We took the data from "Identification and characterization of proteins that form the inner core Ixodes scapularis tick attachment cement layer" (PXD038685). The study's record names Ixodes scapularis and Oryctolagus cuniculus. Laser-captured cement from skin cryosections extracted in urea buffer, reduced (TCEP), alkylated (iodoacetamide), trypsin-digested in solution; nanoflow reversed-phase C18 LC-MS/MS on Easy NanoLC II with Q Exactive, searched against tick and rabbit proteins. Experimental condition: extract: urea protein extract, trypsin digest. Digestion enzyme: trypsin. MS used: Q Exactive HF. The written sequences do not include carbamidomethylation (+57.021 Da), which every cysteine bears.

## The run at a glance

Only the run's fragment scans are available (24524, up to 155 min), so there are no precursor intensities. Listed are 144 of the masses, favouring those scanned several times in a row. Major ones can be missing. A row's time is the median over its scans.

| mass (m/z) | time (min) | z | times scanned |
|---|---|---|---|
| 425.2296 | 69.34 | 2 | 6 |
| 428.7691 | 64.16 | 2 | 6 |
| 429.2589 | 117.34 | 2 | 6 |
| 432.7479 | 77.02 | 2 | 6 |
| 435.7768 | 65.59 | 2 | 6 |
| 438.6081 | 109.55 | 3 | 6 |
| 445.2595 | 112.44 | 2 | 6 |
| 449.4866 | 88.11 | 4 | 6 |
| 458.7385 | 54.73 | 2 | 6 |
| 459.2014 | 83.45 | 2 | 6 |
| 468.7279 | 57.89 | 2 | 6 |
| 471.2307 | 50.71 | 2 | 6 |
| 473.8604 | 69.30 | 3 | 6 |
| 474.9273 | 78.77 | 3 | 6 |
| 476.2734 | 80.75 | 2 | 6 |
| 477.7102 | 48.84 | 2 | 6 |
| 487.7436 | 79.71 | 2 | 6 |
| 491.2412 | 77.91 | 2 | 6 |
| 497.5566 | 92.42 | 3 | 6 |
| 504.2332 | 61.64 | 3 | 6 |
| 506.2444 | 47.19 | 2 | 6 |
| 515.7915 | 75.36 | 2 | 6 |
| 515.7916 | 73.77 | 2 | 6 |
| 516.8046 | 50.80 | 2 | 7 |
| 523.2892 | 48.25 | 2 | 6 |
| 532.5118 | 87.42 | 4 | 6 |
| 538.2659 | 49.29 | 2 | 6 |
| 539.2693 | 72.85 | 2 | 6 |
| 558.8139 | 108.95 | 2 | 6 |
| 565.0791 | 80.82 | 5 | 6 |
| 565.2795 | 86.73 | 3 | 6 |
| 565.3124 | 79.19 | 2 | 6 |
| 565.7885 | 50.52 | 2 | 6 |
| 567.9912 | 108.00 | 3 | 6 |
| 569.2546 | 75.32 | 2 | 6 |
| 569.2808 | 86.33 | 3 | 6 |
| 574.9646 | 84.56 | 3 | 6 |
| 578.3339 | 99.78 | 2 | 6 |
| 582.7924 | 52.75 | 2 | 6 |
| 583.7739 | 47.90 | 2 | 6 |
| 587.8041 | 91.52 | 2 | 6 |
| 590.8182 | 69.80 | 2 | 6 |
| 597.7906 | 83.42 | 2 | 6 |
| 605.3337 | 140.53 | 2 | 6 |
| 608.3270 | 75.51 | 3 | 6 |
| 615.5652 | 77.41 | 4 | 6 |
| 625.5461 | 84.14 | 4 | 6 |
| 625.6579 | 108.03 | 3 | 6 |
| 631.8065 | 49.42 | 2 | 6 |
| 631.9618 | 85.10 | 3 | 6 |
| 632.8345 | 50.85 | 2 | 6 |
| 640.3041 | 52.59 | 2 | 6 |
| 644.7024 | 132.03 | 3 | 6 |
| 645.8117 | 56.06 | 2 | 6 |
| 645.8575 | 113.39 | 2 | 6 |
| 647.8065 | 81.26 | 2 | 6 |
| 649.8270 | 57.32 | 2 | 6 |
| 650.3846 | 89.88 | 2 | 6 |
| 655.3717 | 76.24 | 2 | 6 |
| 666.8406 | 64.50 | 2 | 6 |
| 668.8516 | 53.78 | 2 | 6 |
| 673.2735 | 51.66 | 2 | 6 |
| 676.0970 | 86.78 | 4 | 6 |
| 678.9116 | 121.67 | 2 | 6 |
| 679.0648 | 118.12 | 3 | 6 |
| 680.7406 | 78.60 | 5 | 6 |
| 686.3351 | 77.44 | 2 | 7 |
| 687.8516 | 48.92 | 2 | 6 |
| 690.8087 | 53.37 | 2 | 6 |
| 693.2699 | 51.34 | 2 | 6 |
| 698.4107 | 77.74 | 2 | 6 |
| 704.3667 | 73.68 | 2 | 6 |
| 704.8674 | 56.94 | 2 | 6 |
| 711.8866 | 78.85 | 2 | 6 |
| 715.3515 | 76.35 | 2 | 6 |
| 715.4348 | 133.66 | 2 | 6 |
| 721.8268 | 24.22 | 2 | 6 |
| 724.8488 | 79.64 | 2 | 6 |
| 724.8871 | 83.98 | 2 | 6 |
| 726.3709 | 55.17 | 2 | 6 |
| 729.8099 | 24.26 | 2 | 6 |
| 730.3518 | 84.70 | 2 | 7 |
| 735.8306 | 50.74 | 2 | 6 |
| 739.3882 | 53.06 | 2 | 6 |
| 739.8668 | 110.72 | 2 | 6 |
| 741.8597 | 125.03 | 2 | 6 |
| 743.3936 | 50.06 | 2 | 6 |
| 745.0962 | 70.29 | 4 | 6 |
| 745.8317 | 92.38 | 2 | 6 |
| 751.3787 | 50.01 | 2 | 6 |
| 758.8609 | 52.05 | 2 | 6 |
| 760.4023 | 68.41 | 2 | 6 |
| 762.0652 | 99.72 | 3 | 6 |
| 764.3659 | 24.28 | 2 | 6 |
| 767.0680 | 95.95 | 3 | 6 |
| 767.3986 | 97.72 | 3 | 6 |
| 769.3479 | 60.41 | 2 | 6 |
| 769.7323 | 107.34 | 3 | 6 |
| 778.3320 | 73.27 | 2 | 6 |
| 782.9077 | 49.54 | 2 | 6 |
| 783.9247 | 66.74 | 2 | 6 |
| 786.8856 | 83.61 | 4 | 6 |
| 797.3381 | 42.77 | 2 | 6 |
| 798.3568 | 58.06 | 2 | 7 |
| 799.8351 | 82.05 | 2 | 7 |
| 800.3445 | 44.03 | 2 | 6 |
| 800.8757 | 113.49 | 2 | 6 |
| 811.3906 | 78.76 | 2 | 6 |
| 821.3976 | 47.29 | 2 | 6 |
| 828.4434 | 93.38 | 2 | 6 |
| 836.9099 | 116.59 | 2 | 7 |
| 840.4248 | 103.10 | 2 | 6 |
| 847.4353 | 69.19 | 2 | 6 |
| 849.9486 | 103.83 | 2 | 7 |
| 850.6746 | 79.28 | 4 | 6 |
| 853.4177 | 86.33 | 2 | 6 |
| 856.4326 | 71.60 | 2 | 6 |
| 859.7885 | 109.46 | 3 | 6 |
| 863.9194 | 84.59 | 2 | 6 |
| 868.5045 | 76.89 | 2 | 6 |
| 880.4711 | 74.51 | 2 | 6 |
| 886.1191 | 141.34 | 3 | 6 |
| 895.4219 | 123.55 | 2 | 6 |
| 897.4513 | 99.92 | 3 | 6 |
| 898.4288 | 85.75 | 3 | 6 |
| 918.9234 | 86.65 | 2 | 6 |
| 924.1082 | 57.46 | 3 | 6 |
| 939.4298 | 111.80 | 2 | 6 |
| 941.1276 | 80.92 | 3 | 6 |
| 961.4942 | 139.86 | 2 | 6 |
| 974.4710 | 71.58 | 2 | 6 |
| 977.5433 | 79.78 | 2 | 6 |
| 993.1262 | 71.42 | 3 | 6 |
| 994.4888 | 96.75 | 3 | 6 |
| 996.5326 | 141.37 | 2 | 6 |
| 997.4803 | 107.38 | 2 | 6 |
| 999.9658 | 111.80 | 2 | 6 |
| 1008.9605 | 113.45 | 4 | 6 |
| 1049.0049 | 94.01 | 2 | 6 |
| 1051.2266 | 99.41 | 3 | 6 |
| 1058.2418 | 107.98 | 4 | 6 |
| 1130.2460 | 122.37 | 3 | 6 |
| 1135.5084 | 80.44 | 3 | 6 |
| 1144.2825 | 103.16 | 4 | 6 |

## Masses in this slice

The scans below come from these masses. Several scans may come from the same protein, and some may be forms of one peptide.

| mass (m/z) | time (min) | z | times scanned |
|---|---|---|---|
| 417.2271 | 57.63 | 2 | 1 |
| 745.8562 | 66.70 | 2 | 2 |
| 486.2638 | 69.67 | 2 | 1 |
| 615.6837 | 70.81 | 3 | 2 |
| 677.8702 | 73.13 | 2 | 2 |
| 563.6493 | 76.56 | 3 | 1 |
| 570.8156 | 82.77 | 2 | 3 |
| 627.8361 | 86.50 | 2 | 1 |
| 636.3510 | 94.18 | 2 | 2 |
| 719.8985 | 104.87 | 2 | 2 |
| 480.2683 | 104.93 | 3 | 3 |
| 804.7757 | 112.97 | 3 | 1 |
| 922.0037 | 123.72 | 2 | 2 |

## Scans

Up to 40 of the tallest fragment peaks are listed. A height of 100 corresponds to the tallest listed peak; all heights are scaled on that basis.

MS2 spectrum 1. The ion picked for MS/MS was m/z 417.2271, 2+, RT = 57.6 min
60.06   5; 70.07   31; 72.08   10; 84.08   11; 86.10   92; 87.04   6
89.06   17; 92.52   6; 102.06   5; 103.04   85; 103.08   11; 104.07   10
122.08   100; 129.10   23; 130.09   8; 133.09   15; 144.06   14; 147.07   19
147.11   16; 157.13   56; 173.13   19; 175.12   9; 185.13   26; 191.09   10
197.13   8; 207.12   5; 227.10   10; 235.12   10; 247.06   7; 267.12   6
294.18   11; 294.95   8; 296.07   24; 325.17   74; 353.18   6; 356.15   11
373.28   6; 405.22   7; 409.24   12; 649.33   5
Ranking:
* LAPEEFK [0.95]
Source protein: F-actin cross-linking protein (A0A4D5RZ81)
Peak identities:
60.06   5 <?>; 70.07   31 <imm(P)>; 72.08   10 <?>; 84.08   11 <imm(K-NH3)>; 86.10   92 <imm(L/I)>; 87.04   6 <?>
89.06   17 <?>; 92.52   6 <?>; 102.06   5 <imm(E)>; 103.04   85 <?>; 103.08   11 <?>; 104.07   10 <?>
122.08   100 <?>; 129.10   23 <y_1-H2O>; 130.09   8 <y_1-NH3>; 133.09   15 <?>; 144.06   14 <?>; 147.07   19 <?>
147.11   16 <y_1>; 157.13   56 <a_2>; 173.13   19 <?>; 175.12   9 <?>; 185.13   26 <b_2>; 191.09   10 <?>
197.13   8 <?>; 207.12   5 <?>; 227.10   10 <PE internal>; 235.12   10 <?>; 247.06   7 <?>; 267.12   6 <?>
294.18   11 <y_2>; 294.95   8 <?>; 296.07   24 <?>; 325.17   74 <y_5++>; 353.18   6 <?>; 356.15   11 <PEE internal>
373.28   6 <?>; 405.22   7 <y_3-H2O>; 409.24   12 <?>; 649.33   5 <y_5>

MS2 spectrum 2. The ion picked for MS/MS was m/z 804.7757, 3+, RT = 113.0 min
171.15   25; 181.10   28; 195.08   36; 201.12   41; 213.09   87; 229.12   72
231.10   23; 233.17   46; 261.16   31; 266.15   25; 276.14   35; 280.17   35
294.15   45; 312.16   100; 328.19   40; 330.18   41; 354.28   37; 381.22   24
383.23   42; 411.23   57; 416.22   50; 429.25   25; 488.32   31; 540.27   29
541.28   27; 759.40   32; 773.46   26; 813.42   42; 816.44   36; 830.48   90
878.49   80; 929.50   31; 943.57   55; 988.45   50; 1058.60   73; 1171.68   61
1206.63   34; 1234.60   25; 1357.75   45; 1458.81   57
Ranking:
* ETVVEVPTVTWLDIGGLDNVKK [0.90]
Source protein: vesicle-fusing ATPase (A0A4D5RG37)
Peak identities:
171.15   25 <?>; 181.10   28 <?>; 195.08   36 <?>; 201.12   41 <TV internal>; 213.09   87 <b_2-H2O>; 229.12   72 <VE internal>
231.10   23 <b_2>; 233.17   46 <?>; 261.16   31 <?>; 266.15   25 <?>; 276.14   35 <?>; 280.17   35 <?>
294.15   45 <?>; 312.16   100 <b_3-H2O>; 328.19   40 <VVE internal>; 330.18   41 <?>; 354.28   37 <?>; 381.22   24 <?>
383.23   42 <?>; 411.23   57 <b_4-H2O>; 416.22   50 <?>; 429.25   25 <?>; 488.32   31 <y_4>; 540.27   29 <b_5-H2O>
541.28   27 <?>; 759.40   32 <?>; 773.46   26 <y_7>; 813.42   42 <?>; 816.44   36 <?>; 830.48   90 <y_8>
878.49   80 <y_16++>; 929.50   31 <?>; 943.57   55 <y_9>; 988.45   50 <?>; 1058.60   73 <y_10>; 1171.68   61 <y_11>
1206.63   34 <?>; 1234.60   25 <?>; 1357.75   45 <y_12>; 1458.81   57 <y_13>

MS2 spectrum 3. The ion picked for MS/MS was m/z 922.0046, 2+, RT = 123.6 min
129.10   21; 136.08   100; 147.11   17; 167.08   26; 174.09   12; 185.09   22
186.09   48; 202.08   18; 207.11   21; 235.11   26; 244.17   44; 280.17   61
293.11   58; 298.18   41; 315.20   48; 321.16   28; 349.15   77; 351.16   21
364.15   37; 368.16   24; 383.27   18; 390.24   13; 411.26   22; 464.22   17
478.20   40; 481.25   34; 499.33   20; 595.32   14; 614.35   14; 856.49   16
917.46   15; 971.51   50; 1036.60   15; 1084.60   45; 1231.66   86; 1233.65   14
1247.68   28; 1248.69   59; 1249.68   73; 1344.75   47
Ranking:
* NSPSIIFIDELDAIAPK [0.99]
Source protein: vesicle-fusing ATPase (A0A4D5RG37)
Peak identities:
129.10   21 <y_1-H2O>; 136.08   100 <?>; 147.11   17 <y_1>; 167.08   26 <?>; 174.09   12 <a_2>; 185.09   22 <?>
186.09   48 <?>; 202.08   18 <b_2>; 207.11   21 <?>; 235.11   26 <?>; 244.17   44 <y_2>; 280.17   61 <?>
293.11   58 <?>; 298.18   41 <y_3-NH3>; 315.20   48 <y_3>; 321.16   28 <?>; 349.15   77 <?>; 351.16   21 <?>
364.15   37 <?>; 368.16   24 <b_4-H2O>; 383.27   18 <?>; 390.24   13 <?>; 411.26   22 <y_4-NH3>; 464.22   17 <?>
478.20   40 <?>; 481.25   34 <b_5-H2O>; 499.33   20 <y_5>; 595.32   14 <?>; 614.35   14 <y_6>; 856.49   16 <y_8>
917.46   15 <?>; 971.51   50 <y_9>; 1036.60   15 <?>; 1084.60   45 <y_10>; 1231.66   86 <y_11>; 1233.65   14 <?>
1247.68   28 <?>; 1248.69   59 <?>; 1249.68   73 <?>; 1344.75   47 <y_12>

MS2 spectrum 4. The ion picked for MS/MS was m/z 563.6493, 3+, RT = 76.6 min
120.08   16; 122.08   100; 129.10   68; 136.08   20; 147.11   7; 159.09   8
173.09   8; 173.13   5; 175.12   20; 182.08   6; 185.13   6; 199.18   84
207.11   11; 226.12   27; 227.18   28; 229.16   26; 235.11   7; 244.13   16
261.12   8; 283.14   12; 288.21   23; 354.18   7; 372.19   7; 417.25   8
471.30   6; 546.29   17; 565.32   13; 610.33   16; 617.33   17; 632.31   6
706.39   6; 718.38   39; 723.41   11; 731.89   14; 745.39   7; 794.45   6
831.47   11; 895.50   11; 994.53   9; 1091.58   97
Ranking:
* ILAGDKPYITAEELR [0.99]
Source protein: F-actin cross-linking protein (A0A4D5RZ81)
Peak identities:
120.08   16 <?>; 122.08   100 <?>; 129.10   68 <?>; 136.08   20 <imm(Y)>; 147.11   7 <?>; 159.09   8 <?>
173.09   8 <TA internal>; 173.13   5 <?>; 175.12   20 <y_1>; 182.08   6 <?>; 185.13   6 <LA internal>; 199.18   84 <a_2>
207.11   11 <?>; 226.12   27 <?>; 227.18   28 <b_2>; 229.16   26 <?>; 235.11   7 <?>; 244.13   16 <DK internal>
261.12   8 <PY internal>; 283.14   12 <?>; 288.21   23 <y_2>; 354.18   7 <?>; 372.19   7 <AGDK internal>; 417.25   8 <y_3>
471.30   6 <?>; 546.29   17 <y_4>; 565.32   13 <?>; 610.33   16 <?>; 617.33   17 <y_5>; 632.31   6 <?>
706.39   6 <?>; 718.38   39 <y_6>; 723.41   11 <?>; 731.89   14 <y_13++>; 745.39   7 <?>; 794.45   6 <?>
831.47   11 <y_7>; 895.50   11 <?>; 994.53   9 <y_8>; 1091.58   97 <y_9>

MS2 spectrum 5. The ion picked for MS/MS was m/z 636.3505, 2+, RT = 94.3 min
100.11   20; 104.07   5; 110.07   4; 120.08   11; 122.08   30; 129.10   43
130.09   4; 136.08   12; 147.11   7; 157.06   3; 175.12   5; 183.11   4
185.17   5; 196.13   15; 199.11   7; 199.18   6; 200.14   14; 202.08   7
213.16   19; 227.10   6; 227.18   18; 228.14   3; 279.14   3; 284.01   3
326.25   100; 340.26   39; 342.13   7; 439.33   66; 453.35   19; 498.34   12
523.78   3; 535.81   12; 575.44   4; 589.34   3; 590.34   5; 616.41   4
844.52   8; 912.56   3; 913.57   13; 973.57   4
Ranking:
* SNPEDLATAILK [0.90]
Source protein: vesicle-fusing ATPase (A0A4D5RG37)
Peak identities:
100.11   20 <?>; 104.07   5 <?>; 110.07   4 <?>; 120.08   11 <?>; 122.08   30 <?>; 129.10   43 <y_1-H2O>
130.09   4 <y_1-NH3>; 136.08   12 <?>; 147.11   7 <y_1>; 157.06   3 <?>; 175.12   5 <?>; 183.11   4 <?>
185.17   5 <?>; 196.13   15 <?>; 199.11   7 <?>; 199.18   6 <?>; 200.14   14 <?>; 202.08   7 <b_2>
213.16   19 <?>; 227.10   6 <?>; 227.18   18 <?>; 228.14   3 <?>; 279.14   3 <?>; 284.01   3 <?>
326.25   100 <?>; 340.26   39 <?>; 342.13   7 <?>; 439.33   66 <?>; 453.35   19 <?>; 498.34   12 <?>
523.78   3 <?>; 535.81   12 <y_10++>; 575.44   4 <?>; 589.34   3 <?>; 590.34   5 <?>; 616.41   4 <y_6>
844.52   8 <y_8>; 912.56   3 <?>; 913.57   13 <?>; 973.57   4 <y_9>

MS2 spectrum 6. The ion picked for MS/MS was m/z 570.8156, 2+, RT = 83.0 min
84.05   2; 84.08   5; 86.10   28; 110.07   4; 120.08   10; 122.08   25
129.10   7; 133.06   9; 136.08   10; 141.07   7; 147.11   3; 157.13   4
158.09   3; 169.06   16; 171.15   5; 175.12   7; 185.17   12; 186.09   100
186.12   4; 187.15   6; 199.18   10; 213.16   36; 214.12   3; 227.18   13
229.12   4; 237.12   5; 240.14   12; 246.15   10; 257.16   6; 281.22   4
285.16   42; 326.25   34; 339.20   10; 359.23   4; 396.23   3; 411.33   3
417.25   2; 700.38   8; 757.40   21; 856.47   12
Ranking:
* ANVVGPWIER [0.99]
Source protein: F-actin cross-linking protein (A0A4D5RZ81)
Peak identities:
84.05   2 <imm(E-H2O)>; 84.08   5 <?>; 86.10   28 <imm(L/I)>; 110.07   4 <?>; 120.08   10 <?>; 122.08   25 <?>
129.10   7 <?>; 133.06   9 <?>; 136.08   10 <?>; 141.07   7 <?>; 147.11   3 <?>; 157.13   4 <?>
158.09   3 <a_2>; 169.06   16 <b_2-NH3>; 171.15   5 <?>; 175.12   7 <y_1>; 185.17   12 <?>; 186.09   100 <b_2>
186.12   4 <?>; 187.15   6 <?>; 199.18   10 <?>; 213.16   36 <?>; 214.12   3 <NV internal>; 227.18   13 <?>
229.12   4 <?>; 237.12   5 <?>; 240.14   12 <?>; 246.15   10 <?>; 257.16   6 <a_3>; 281.22   4 <?>
285.16   42 <b_3>; 326.25   34 <?>; 339.20   10 <?>; 359.23   4 <?>; 396.23   3 <?>; 411.33   3 <?>
417.25   2 <y_3>; 700.38   8 <y_5>; 757.40   21 <y_6>; 856.47   12 <y_7>

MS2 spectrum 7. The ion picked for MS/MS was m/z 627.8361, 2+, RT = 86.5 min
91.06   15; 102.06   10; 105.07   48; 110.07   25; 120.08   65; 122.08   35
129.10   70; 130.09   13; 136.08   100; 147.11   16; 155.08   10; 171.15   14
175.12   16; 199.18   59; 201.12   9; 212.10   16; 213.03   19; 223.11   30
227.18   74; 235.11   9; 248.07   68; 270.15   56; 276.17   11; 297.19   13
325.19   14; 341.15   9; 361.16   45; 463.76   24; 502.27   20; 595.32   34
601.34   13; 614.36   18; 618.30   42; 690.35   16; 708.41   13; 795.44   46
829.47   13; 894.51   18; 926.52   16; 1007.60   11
Ranking:
* SCLVSLGYSIR [0.99]
Source protein: F-actin cross-linking protein (A0A4D5RZ81)
Peak identities:
91.06   15 <?>; 102.06   10 <?>; 105.07   48 <?>; 110.07   25 <?>; 120.08   65 <?>; 122.08   35 <?>
129.10   70 <?>; 130.09   13 <?>; 136.08   100 <imm(Y)>; 147.11   16 <?>; 155.08   10 <?>; 171.15   14 <?>
175.12   16 <y_1>; 199.18   59 <?>; 201.12   9 <?>; 212.10   16 <?>; 213.03   19 <?>; 223.11   30 <?>
227.18   74 <?>; 235.11   9 <?>; 248.07   68 <b_2>; 270.15   56 <?>; 276.17   11 <?>; 297.19   13 <?>
325.19   14 <?>; 341.15   9 <?>; 361.16   45 <b_3>; 463.76   24 <?>; 502.27   20 <?>; 595.32   34 <y_5>
601.34   13 <?>; 614.36   18 <?>; 618.30   42 <?>; 690.35   16 <?>; 708.41   13 <y_6>; 795.44   46 <y_7>
829.47   13 <?>; 894.51   18 <y_8>; 926.52   16 <?>; 1007.60   11 <y_9>

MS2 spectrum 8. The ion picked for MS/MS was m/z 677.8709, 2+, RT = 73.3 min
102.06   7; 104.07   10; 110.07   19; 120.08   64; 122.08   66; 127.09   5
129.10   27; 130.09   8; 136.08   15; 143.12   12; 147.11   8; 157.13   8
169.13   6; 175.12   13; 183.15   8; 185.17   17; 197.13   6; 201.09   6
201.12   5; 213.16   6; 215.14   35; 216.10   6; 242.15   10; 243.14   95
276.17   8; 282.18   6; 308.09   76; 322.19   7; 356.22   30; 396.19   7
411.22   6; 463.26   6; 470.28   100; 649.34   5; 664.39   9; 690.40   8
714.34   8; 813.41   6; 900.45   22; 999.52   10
Ranking:
* IEIVSVEDPPTR [0.99]
Source protein: Electron transfer flavoprotein subunit beta (IscW_ISCW012010, B7QAW3)
Peak identities:
102.06   7 <imm(E)>; 104.07   10 <?>; 110.07   19 <?>; 120.08   64 <?>; 122.08   66 <?>; 127.09   5 <?>
129.10   27 <?>; 130.09   8 <?>; 136.08   15 <?>; 143.12   12 <?>; 147.11   8 <?>; 157.13   8 <?>
169.13   6 <?>; 175.12   13 <y_1>; 183.15   8 <?>; 185.17   17 <IV-CO internal>; 197.13   6 <?>; 201.09   6 <?>
201.12   5 <?>; 213.16   6 <IV internal>; 215.14   35 <a_2>; 216.10   6 <?>; 242.15   10 <?>; 243.14   95 <b_2>
276.17   8 <y_2>; 282.18   6 <?>; 308.09   76 <?>; 322.19   7 <?>; 356.22   30 <b_3>; 396.19   7 <?>
411.22   6 <?>; 463.26   6 <?>; 470.28   100 <y_4>; 649.34   5 <?>; 664.39   9 <?>; 690.40   8 <?>
714.34   8 <y_6>; 813.41   6 <y_7>; 900.45   22 <y_8>; 999.52   10 <y_9>

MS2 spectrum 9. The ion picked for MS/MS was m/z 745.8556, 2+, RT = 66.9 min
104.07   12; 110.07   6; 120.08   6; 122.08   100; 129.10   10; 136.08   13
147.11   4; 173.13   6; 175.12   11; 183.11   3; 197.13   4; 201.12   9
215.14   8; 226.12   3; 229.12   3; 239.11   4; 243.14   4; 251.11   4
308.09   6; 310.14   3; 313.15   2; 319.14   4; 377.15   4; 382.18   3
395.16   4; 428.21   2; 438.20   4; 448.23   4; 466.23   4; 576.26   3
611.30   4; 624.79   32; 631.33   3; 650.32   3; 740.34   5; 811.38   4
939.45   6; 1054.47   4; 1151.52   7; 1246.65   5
Ranking:
* ELPPDQAEYCIR [0.99]
Source protein: F-actin cross-linking protein (A0A4D5RZ81)
Peak identities:
104.07   12 <?>; 110.07   6 <?>; 120.08   6 <?>; 122.08   100 <?>; 129.10   10 <?>; 136.08   13 <imm(Y)>
147.11   4 <?>; 173.13   6 <?>; 175.12   11 <y_1>; 183.11   3 <?>; 197.13   4 <?>; 201.12   9 <?>
215.14   8 <a_2>; 226.12   3 <?>; 229.12   3 <?>; 239.11   4 <?>; 243.14   4 <b_2>; 251.11   4 <?>
308.09   6 <?>; 310.14   3 <PPD internal>; 313.15   2 <?>; 319.14   4 <?>; 377.15   4 <?>; 382.18   3 <?>
395.16   4 <?>; 428.21   2 <?>; 438.20   4 <PPDQ internal>; 448.23   4 <?>; 466.23   4 <?>; 576.26   3 <y_9++>
611.30   4 <y_4>; 624.79   32 <y_10++>; 631.33   3 <?>; 650.32   3 <?>; 740.34   5 <y_5>; 811.38   4 <y_6>
939.45   6 <y_7>; 1054.47   4 <y_8>; 1151.52   7 <y_9>; 1246.65   5 <?>

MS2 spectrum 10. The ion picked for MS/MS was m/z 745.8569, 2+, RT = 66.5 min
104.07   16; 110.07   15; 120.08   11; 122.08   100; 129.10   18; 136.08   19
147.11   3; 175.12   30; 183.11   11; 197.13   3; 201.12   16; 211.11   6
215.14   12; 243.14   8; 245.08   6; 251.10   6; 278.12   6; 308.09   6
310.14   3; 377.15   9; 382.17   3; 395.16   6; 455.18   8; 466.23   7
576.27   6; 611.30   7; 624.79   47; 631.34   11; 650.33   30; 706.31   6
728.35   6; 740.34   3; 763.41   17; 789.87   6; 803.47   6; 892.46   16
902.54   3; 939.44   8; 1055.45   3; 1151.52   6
The same precursor as scan 9 and at about the same time. Recurring here: that scan's b_2, y_1, y_4, y_5, y_7, y_9, y_9++ and y_10++.
Ranking:
* ELPPDQAEYCIR [0.99]
Source protein: F-actin cross-linking protein (A0A4D5RZ81)
Peak identities:
104.07   16 <?>; 110.07   15 <?>; 120.08   11 <?>; 122.08   100 <?>; 129.10   18 <?>; 136.08   19 <imm(Y)>
147.11   3 <?>; 175.12   30 <y_1>; 183.11   11 <?>; 197.13   3 <?>; 201.12   16 <?>; 211.11   6 <?>
215.14   12 <a_2>; 243.14   8 <b_2>; 245.08   6 <?>; 251.10   6 <?>; 278.12   6 <?>; 308.09   6 <?>
310.14   3 <PPD internal>; 377.15   9 <?>; 382.17   3 <?>; 395.16   6 <?>; 455.18   8 <?>; 466.23   7 <?>
576.27   6 <y_9++>; 611.30   7 <y_4>; 624.79   47 <y_10++>; 631.34   11 <?>; 650.33   30 <?>; 706.31   6 <?>
728.35   6 <?>; 740.34   3 <y_5>; 763.41   17 <?>; 789.87   6 <?>; 803.47   6 <?>; 892.46   16 <?>
902.54   3 <?>; 939.44   8 <y_7>; 1055.45   3 <?>; 1151.52   6 <y_9>

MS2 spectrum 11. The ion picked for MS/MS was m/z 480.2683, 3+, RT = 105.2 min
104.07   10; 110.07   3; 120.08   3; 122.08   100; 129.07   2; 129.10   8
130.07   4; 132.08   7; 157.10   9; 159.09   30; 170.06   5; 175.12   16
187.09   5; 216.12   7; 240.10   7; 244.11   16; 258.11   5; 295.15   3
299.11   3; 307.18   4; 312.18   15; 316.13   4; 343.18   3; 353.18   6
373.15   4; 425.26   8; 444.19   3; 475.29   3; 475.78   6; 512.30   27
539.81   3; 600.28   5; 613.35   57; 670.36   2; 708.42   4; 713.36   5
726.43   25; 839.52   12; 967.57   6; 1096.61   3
Ranking:
* VGWEQLLTSIHR [0.99]
Source protein: F-actin cross-linking protein (A0A4D5RZ81)
Peak identities:
104.07   10 <?>; 110.07   3 <imm(H)>; 120.08   3 <?>; 122.08   100 <?>; 129.07   2 <?>; 129.10   8 <a_2>
130.07   4 <?>; 132.08   7 <?>; 157.10   9 <b_2>; 159.09   30 <imm(W)>; 170.06   5 <?>; 175.12   16 <y_1>
187.09   5 <?>; 216.12   7 <?>; 240.10   7 <EQ-H2O internal>; 244.11   16 <GW internal>; 258.11   5 <EQ internal>; 295.15   3 <y_2-NH3>
299.11   3 <?>; 307.18   4 <y_5++>; 312.18   15 <y_2>; 316.13   4 <WE internal>; 343.18   3 <b_3>; 353.18   6 <?>
373.15   4 <GWE internal>; 425.26   8 <y_3>; 444.19   3 <WEQ internal>; 475.29   3 <y_8-H2O++>; 475.78   6 <y_8-NH3++>; 512.30   27 <y_4>
539.81   3 <y_9-H2O++>; 600.28   5 <b_5>; 613.35   57 <y_5>; 670.36   2 <y_11++>; 708.42   4 <y_6-H2O>; 713.36   5 <b_6>
726.43   25 <y_6>; 839.52   12 <y_7>; 967.57   6 <y_8>; 1096.61   3 <y_9>

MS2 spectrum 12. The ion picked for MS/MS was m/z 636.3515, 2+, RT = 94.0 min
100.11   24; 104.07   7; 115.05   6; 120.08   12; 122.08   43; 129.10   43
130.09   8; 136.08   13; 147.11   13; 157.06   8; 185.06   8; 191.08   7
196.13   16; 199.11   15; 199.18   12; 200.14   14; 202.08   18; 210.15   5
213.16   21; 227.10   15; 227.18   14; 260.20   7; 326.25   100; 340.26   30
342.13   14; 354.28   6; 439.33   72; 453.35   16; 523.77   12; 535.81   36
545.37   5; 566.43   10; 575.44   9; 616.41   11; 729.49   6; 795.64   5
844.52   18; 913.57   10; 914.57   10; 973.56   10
The same precursor as scan 5 and at about the same time. Shared peaks include that scan's b_2, y_1, y_6, y_8, y_9 and y_10++.
Ranking:
* SNPEDLATAILK [0.99]
Source protein: vesicle-fusing ATPase (A0A4D5RG37)
Peak identities:
100.11   24 <?>; 104.07   7 <?>; 115.05   6 <?>; 120.08   12 <?>; 122.08   43 <?>; 129.10   43 <y_1-H2O>
130.09   8 <y_1-NH3>; 136.08   13 <?>; 147.11   13 <y_1>; 157.06   8 <?>; 185.06   8 <b_2-NH3>; 191.08   7 <?>
196.13   16 <?>; 199.11   15 <?>; 199.18   12 <?>; 200.14   14 <?>; 202.08   18 <b_2>; 210.15   5 <?>
213.16   21 <?>; 227.10   15 <?>; 227.18   14 <?>; 260.20   7 <y_2>; 326.25   100 <?>; 340.26   30 <?>
342.13   14 <?>; 354.28   6 <?>; 439.33   72 <?>; 453.35   16 <?>; 523.77   12 <?>; 535.81   36 <y_10++>
545.37   5 <y_5>; 566.43   10 <?>; 575.44   9 <?>; 616.41   11 <y_6>; 729.49   6 <y_7>; 795.64   5 <?>
844.52   18 <y_8>; 913.57   10 <?>; 914.57   10 <?>; 973.56   10 <y_9>

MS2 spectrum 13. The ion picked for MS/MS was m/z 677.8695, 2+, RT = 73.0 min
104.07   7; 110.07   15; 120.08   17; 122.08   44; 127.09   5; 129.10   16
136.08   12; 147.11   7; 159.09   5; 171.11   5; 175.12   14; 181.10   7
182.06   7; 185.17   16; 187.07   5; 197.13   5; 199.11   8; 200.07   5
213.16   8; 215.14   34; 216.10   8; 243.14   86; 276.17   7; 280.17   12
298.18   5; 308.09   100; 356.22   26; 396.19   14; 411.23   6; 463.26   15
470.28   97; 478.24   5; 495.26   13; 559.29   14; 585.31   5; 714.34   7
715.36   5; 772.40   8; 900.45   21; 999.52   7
The same precursor as scan 8 and at about the same time. The peaks in common include that scan's b_2, b_3, y_1, y_2, y_4, y_6, y_8 and y_9.
Ranking:
* IEIVSVEDPPTR [0.99]
Source protein: Electron transfer flavoprotein subunit beta (IscW_ISCW012010, B7QAW3)
Peak identities:
104.07   7 <?>; 110.07   15 <?>; 120.08   17 <?>; 122.08   44 <?>; 127.09   5 <?>; 129.10   16 <?>
136.08   12 <?>; 147.11   7 <?>; 159.09   5 <?>; 171.11   5 <PT-CO internal>; 175.12   14 <y_1>; 181.10   7 <PT-H2O internal>
182.06   7 <?>; 185.17   16 <IV-CO internal>; 187.07   5 <?>; 197.13   5 <?>; 199.11   8 <PT internal>; 200.07   5 <?>
213.16   8 <IV internal>; 215.14   34 <a_2>; 216.10   8 <?>; 243.14   86 <b_2>; 276.17   7 <y_2>; 280.17   12 <?>
298.18   5 <?>; 308.09   100 <?>; 356.22   26 <b_3>; 396.19   14 <?>; 411.23   6 <?>; 463.26   15 <?>
470.28   97 <y_4>; 478.24   5 <?>; 495.26   13 <?>; 559.29   14 <?>; 585.31   5 <y_5>; 714.34   7 <y_6>
715.36   5 <?>; 772.40   8 <?>; 900.45   21 <y_8>; 999.52   7 <y_9>

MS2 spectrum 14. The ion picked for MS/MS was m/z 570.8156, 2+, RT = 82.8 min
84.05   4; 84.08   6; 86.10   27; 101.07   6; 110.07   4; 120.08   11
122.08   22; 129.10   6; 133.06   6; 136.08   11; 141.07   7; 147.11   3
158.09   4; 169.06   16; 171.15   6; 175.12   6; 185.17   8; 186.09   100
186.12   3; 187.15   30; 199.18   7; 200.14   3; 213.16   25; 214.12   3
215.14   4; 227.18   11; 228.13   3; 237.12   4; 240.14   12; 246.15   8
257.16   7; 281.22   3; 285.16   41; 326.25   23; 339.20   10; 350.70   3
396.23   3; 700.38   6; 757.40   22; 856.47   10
The same precursor as scan 6 and at about the same time. Recurring here: scan 6's b_2, b_3, y_1, y_5, y_6 and y_7.
Ranking:
* ANVVGPWIER [0.99]
Source protein: F-actin cross-linking protein (A0A4D5RZ81)
Peak identities:
84.05   4 <imm(E-H2O)>; 84.08   6 <?>; 86.10   27 <imm(L/I)>; 101.07   6 <?>; 110.07   4 <?>; 120.08   11 <?>
122.08   22 <?>; 129.10   6 <?>; 133.06   6 <?>; 136.08   11 <?>; 141.07   7 <?>; 147.11   3 <?>
158.09   4 <a_2>; 169.06   16 <b_2-NH3>; 171.15   6 <?>; 175.12   6 <y_1>; 185.17   8 <?>; 186.09   100 <b_2>
186.12   3 <NV-CO internal>; 187.15   30 <?>; 199.18   7 <?>; 200.14   3 <?>; 213.16   25 <?>; 214.12   3 <NV internal>
215.14   4 <?>; 227.18   11 <?>; 228.13   3 <?>; 237.12   4 <?>; 240.14   12 <?>; 246.15   8 <?>
257.16   7 <a_3>; 281.22   3 <?>; 285.16   41 <b_3>; 326.25   23 <?>; 339.20   10 <?>; 350.70   3 <y_5++>
396.23   3 <?>; 700.38   6 <y_5>; 757.40   22 <y_6>; 856.47   10 <y_7>

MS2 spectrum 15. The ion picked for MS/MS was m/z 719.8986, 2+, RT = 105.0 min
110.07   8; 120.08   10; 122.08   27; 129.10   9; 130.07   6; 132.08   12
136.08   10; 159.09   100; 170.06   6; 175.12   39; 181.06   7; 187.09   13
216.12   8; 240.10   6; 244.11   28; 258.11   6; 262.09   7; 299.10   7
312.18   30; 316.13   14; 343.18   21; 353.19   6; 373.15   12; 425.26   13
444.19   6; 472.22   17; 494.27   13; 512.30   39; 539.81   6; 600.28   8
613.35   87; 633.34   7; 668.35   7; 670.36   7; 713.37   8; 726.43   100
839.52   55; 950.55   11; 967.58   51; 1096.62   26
The same neutral mass as scan 11, at another charge and at about the same time. Recurring here: scan 11's y_3, y_4, y_5, y_6, y_7, y_8, y_9 and y_11++.
Ranking:
* VGWEQLLTSIHR [0.99]
Source protein: F-actin cross-linking protein (A0A4D5RZ81)
Peak identities:
110.07   8 <imm(H)>; 120.08   10 <?>; 122.08   27 <?>; 129.10   9 <a_2>; 130.07   6 <?>; 132.08   12 <?>
136.08   10 <?>; 159.09   100 <imm(W)>; 170.06   6 <?>; 175.12   39 <y_1>; 181.06   7 <?>; 187.09   13 <?>
216.12   8 <?>; 240.10   6 <EQ-H2O internal>; 244.11   28 <GW internal>; 258.11   6 <EQ internal>; 262.09   7 <?>; 299.10   7 <?>
312.18   30 <y_2>; 316.13   14 <WE internal>; 343.18   21 <b_3>; 353.19   6 <?>; 373.15   12 <GWE internal>; 425.26   13 <y_3>
444.19   6 <WEQ internal>; 472.22   17 <b_4>; 494.27   13 <?>; 512.30   39 <y_4>; 539.81   6 <y_9-H2O++>; 600.28   8 <b_5>
613.35   87 <y_5>; 633.34   7 <y_10-NH3++>; 668.35   7 <?>; 670.36   7 <y_11++>; 713.37   8 <b_6>; 726.43   100 <y_6>
839.52   55 <y_7>; 950.55   11 <y_8-NH3>; 967.58   51 <y_8>; 1096.62   26 <y_9>

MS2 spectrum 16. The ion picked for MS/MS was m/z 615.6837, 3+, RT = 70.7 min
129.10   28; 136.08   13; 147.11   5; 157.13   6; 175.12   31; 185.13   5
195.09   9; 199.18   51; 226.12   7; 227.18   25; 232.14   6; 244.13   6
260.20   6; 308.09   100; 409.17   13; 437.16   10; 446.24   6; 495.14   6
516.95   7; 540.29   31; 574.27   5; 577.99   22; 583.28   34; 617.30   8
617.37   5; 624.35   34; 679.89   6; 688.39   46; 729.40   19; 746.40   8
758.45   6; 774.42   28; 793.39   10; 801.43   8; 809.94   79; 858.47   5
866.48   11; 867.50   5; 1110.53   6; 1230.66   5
Compared with scan 4, this peptide measures about 156.10 Da heavier. Shared peaks include that scan's b_2 and y_1. Shifted by that mass, divided by the ion's charge: scan 4's y_13++ to 809.94 (y_14++ here).
Ranking:
* ILAGDKPYITAEELRR [0.90]
Source protein: F-actin cross-linking protein (A0A4D5RZ81)
Peak identities:
129.10   28 <?>; 136.08   13 <imm(Y)>; 147.11   5 <?>; 157.13   6 <LA-CO internal>; 175.12   31 <y_1>; 185.13   5 <LA internal>
195.09   9 <?>; 199.18   51 <a_2>; 226.12   7 <?>; 227.18   25 <b_2>; 232.14   6 <?>; 244.13   6 <DK internal>
260.20   6 <?>; 308.09   100 <?>; 409.17   13 <?>; 437.16   10 <?>; 446.24   6 <?>; 495.14   6 <?>
516.95   7 <?>; 540.29   31 <y_14+++>; 574.27   5 <?>; 577.99   22 <y_15+++>; 583.28   34 <?>; 617.30   8 <?>
617.37   5 <?>; 624.35   34 <y_10++>; 679.89   6 <?>; 688.39   46 <y_11++>; 729.40   19 <?>; 746.40   8 <?>
758.45   6 <?>; 774.42   28 <y_13++>; 793.39   10 <?>; 801.43   8 <y_14-NH3++>; 809.94   79 <y_14++>; 858.47   5 <?>
866.48   11 <y_15++>; 867.50   5 <?>; 1110.53   6 <?>; 1230.66   5 <y_10-NH3>

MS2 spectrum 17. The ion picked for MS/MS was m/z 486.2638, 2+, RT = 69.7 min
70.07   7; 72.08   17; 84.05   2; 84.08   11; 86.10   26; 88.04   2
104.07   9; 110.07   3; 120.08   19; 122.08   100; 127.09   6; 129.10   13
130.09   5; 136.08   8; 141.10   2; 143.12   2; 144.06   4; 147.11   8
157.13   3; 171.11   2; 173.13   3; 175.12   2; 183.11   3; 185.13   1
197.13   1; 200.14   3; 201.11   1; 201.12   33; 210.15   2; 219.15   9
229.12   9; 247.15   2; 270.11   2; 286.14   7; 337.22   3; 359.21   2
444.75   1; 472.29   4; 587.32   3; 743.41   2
Ranking:
* DLGVDISPR [0.99]
Source protein: Electron transfer flavoprotein subunit beta (IscW_ISCW012010, B7QAW3)
Peak identities:
70.07   7 <imm(P)>; 72.08   17 <imm(V)>; 84.05   2 <?>; 84.08   11 <?>; 86.10   26 <imm(L/I)>; 88.04   2 <a_1>
104.07   9 <?>; 110.07   3 <?>; 120.08   19 <?>; 122.08   100 <?>; 127.09   6 <?>; 129.10   13 <?>
130.09   5 <?>; 136.08   8 <?>; 141.10   2 <?>; 143.12   2 <?>; 144.06   4 <?>; 147.11   8 <?>
157.13   3 <?>; 171.11   2 <?>; 173.13   3 <?>; 175.12   2 <y_1>; 183.11   3 <?>; 185.13   1 <?>
197.13   1 <?>; 200.14   3 <?>; 201.11   1 <?>; 201.12   33 <a_2>; 210.15   2 <?>; 219.15   9 <?>
229.12   9 <b_2>; 247.15   2 <?>; 270.11   2 <?>; 286.14   7 <b_3>; 337.22   3 <?>; 359.21   2 <y_3>
444.75   1 <?>; 472.29   4 <y_4>; 587.32   3 <y_5>; 743.41   2 <y_7>

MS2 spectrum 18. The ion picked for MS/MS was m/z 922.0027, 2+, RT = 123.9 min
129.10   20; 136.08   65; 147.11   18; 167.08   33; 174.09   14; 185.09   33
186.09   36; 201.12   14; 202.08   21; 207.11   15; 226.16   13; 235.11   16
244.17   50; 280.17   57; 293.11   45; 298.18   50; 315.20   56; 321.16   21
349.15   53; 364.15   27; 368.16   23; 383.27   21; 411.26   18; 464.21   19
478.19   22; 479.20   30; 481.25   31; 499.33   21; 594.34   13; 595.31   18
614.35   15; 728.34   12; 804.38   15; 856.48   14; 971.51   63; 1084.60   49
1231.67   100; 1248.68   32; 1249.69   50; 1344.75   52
The same precursor as scan 3 and at about the same time. Shared peaks include that scan's y_3, y_5, y_6, y_8, y_9, y_10, y_11 and y_12.
Ranking:
* NSPSIIFIDELDAIAPK [0.99]
Source protein: vesicle-fusing ATPase (A0A4D5RG37)
Peak identities:
129.10   20 <y_1-H2O>; 136.08   65 <?>; 147.11   18 <y_1>; 167.08   33 <SP-H2O internal>; 174.09   14 <a_2>; 185.09   33 <SP internal>
186.09   36 <?>; 201.12   14 <SI internal>; 202.08   21 <b_2>; 207.11   15 <?>; 226.16   13 <y_2-H2O>; 235.11   16 <?>
244.17   50 <y_2>; 280.17   57 <?>; 293.11   45 <?>; 298.18   50 <y_3-NH3>; 315.20   56 <y_3>; 321.16   21 <?>
349.15   53 <?>; 364.15   27 <?>; 368.16   23 <b_4-H2O>; 383.27   21 <?>; 411.26   18 <y_4-NH3>; 464.21   19 <?>
478.19   22 <?>; 479.20   30 <?>; 481.25   31 <?>; 499.33   21 <y_5>; 594.34   13 <?>; 595.31   18 <b_6-NH3>
614.35   15 <y_6>; 728.34   12 <?>; 804.38   15 <?>; 856.48   14 <y_8>; 971.51   63 <y_9>; 1084.60   49 <y_10>
1231.67   100 <y_11>; 1248.68   32 <?>; 1249.69   50 <?>; 1344.75   52 <y_12>

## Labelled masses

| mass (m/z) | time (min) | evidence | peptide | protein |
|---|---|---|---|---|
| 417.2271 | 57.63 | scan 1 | LAPEEFK | F-actin cross-linking protein (A0A4D5RZ81) |
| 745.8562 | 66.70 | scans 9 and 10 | ELPPDQAEYCIR | F-actin cross-linking protein (A0A4D5RZ81) |
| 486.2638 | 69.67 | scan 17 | DLGVDISPR | Electron transfer flavoprotein subunit beta (B7QAW3) |
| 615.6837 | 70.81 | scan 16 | ILAGDKPYITAEELRR | F-actin cross-linking protein (A0A4D5RZ81) |
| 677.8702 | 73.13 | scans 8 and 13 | IEIVSVEDPPTR | Electron transfer flavoprotein subunit beta (B7QAW3) |
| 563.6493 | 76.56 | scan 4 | ILAGDKPYITAEELR | F-actin cross-linking protein (A0A4D5RZ81) |
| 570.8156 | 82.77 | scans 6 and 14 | ANVVGPWIER | F-actin cross-linking protein (A0A4D5RZ81) |
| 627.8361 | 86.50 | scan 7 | SCLVSLGYSIR | F-actin cross-linking protein (A0A4D5RZ81) |
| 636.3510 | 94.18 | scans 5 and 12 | SNPEDLATAILK | vesicle-fusing ATPase (A0A4D5RG37) |
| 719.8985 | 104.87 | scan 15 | VGWEQLLTSIHR | F-actin cross-linking protein (A0A4D5RZ81) |
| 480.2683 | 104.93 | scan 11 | VGWEQLLTSIHR | F-actin cross-linking protein (A0A4D5RZ81) |
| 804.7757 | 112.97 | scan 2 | ETVVEVPTVTWLDIGGLDNVKK | vesicle-fusing ATPase (A0A4D5RG37) |
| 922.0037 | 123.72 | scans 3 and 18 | NSPSIIFIDELDAIAPK | vesicle-fusing ATPase (A0A4D5RG37) |

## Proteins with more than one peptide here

- Scans 1, 4, 6, 7, 9, 10, 11, 14, 15 and 16: 7 peptides of F-actin cross-linking protein (A0A4D5RZ81). These scans cover residues 638-647, 714-725, 765-782 and 834-861 of its 891 residues.
- Scans 2, 3, 5, 12 and 18: 3 peptides of vesicle-fusing ATPase (A0A4D5RG37). These scans cover residues 6-17, 295-311 and 465-486 of its 804 residues.
- Scans 8, 13 and 17: 2 peptides of Electron transfer flavoprotein subunit beta (IscW_ISCW012010, B7QAW3). These scans cover residues 212-232 of its 254 residues.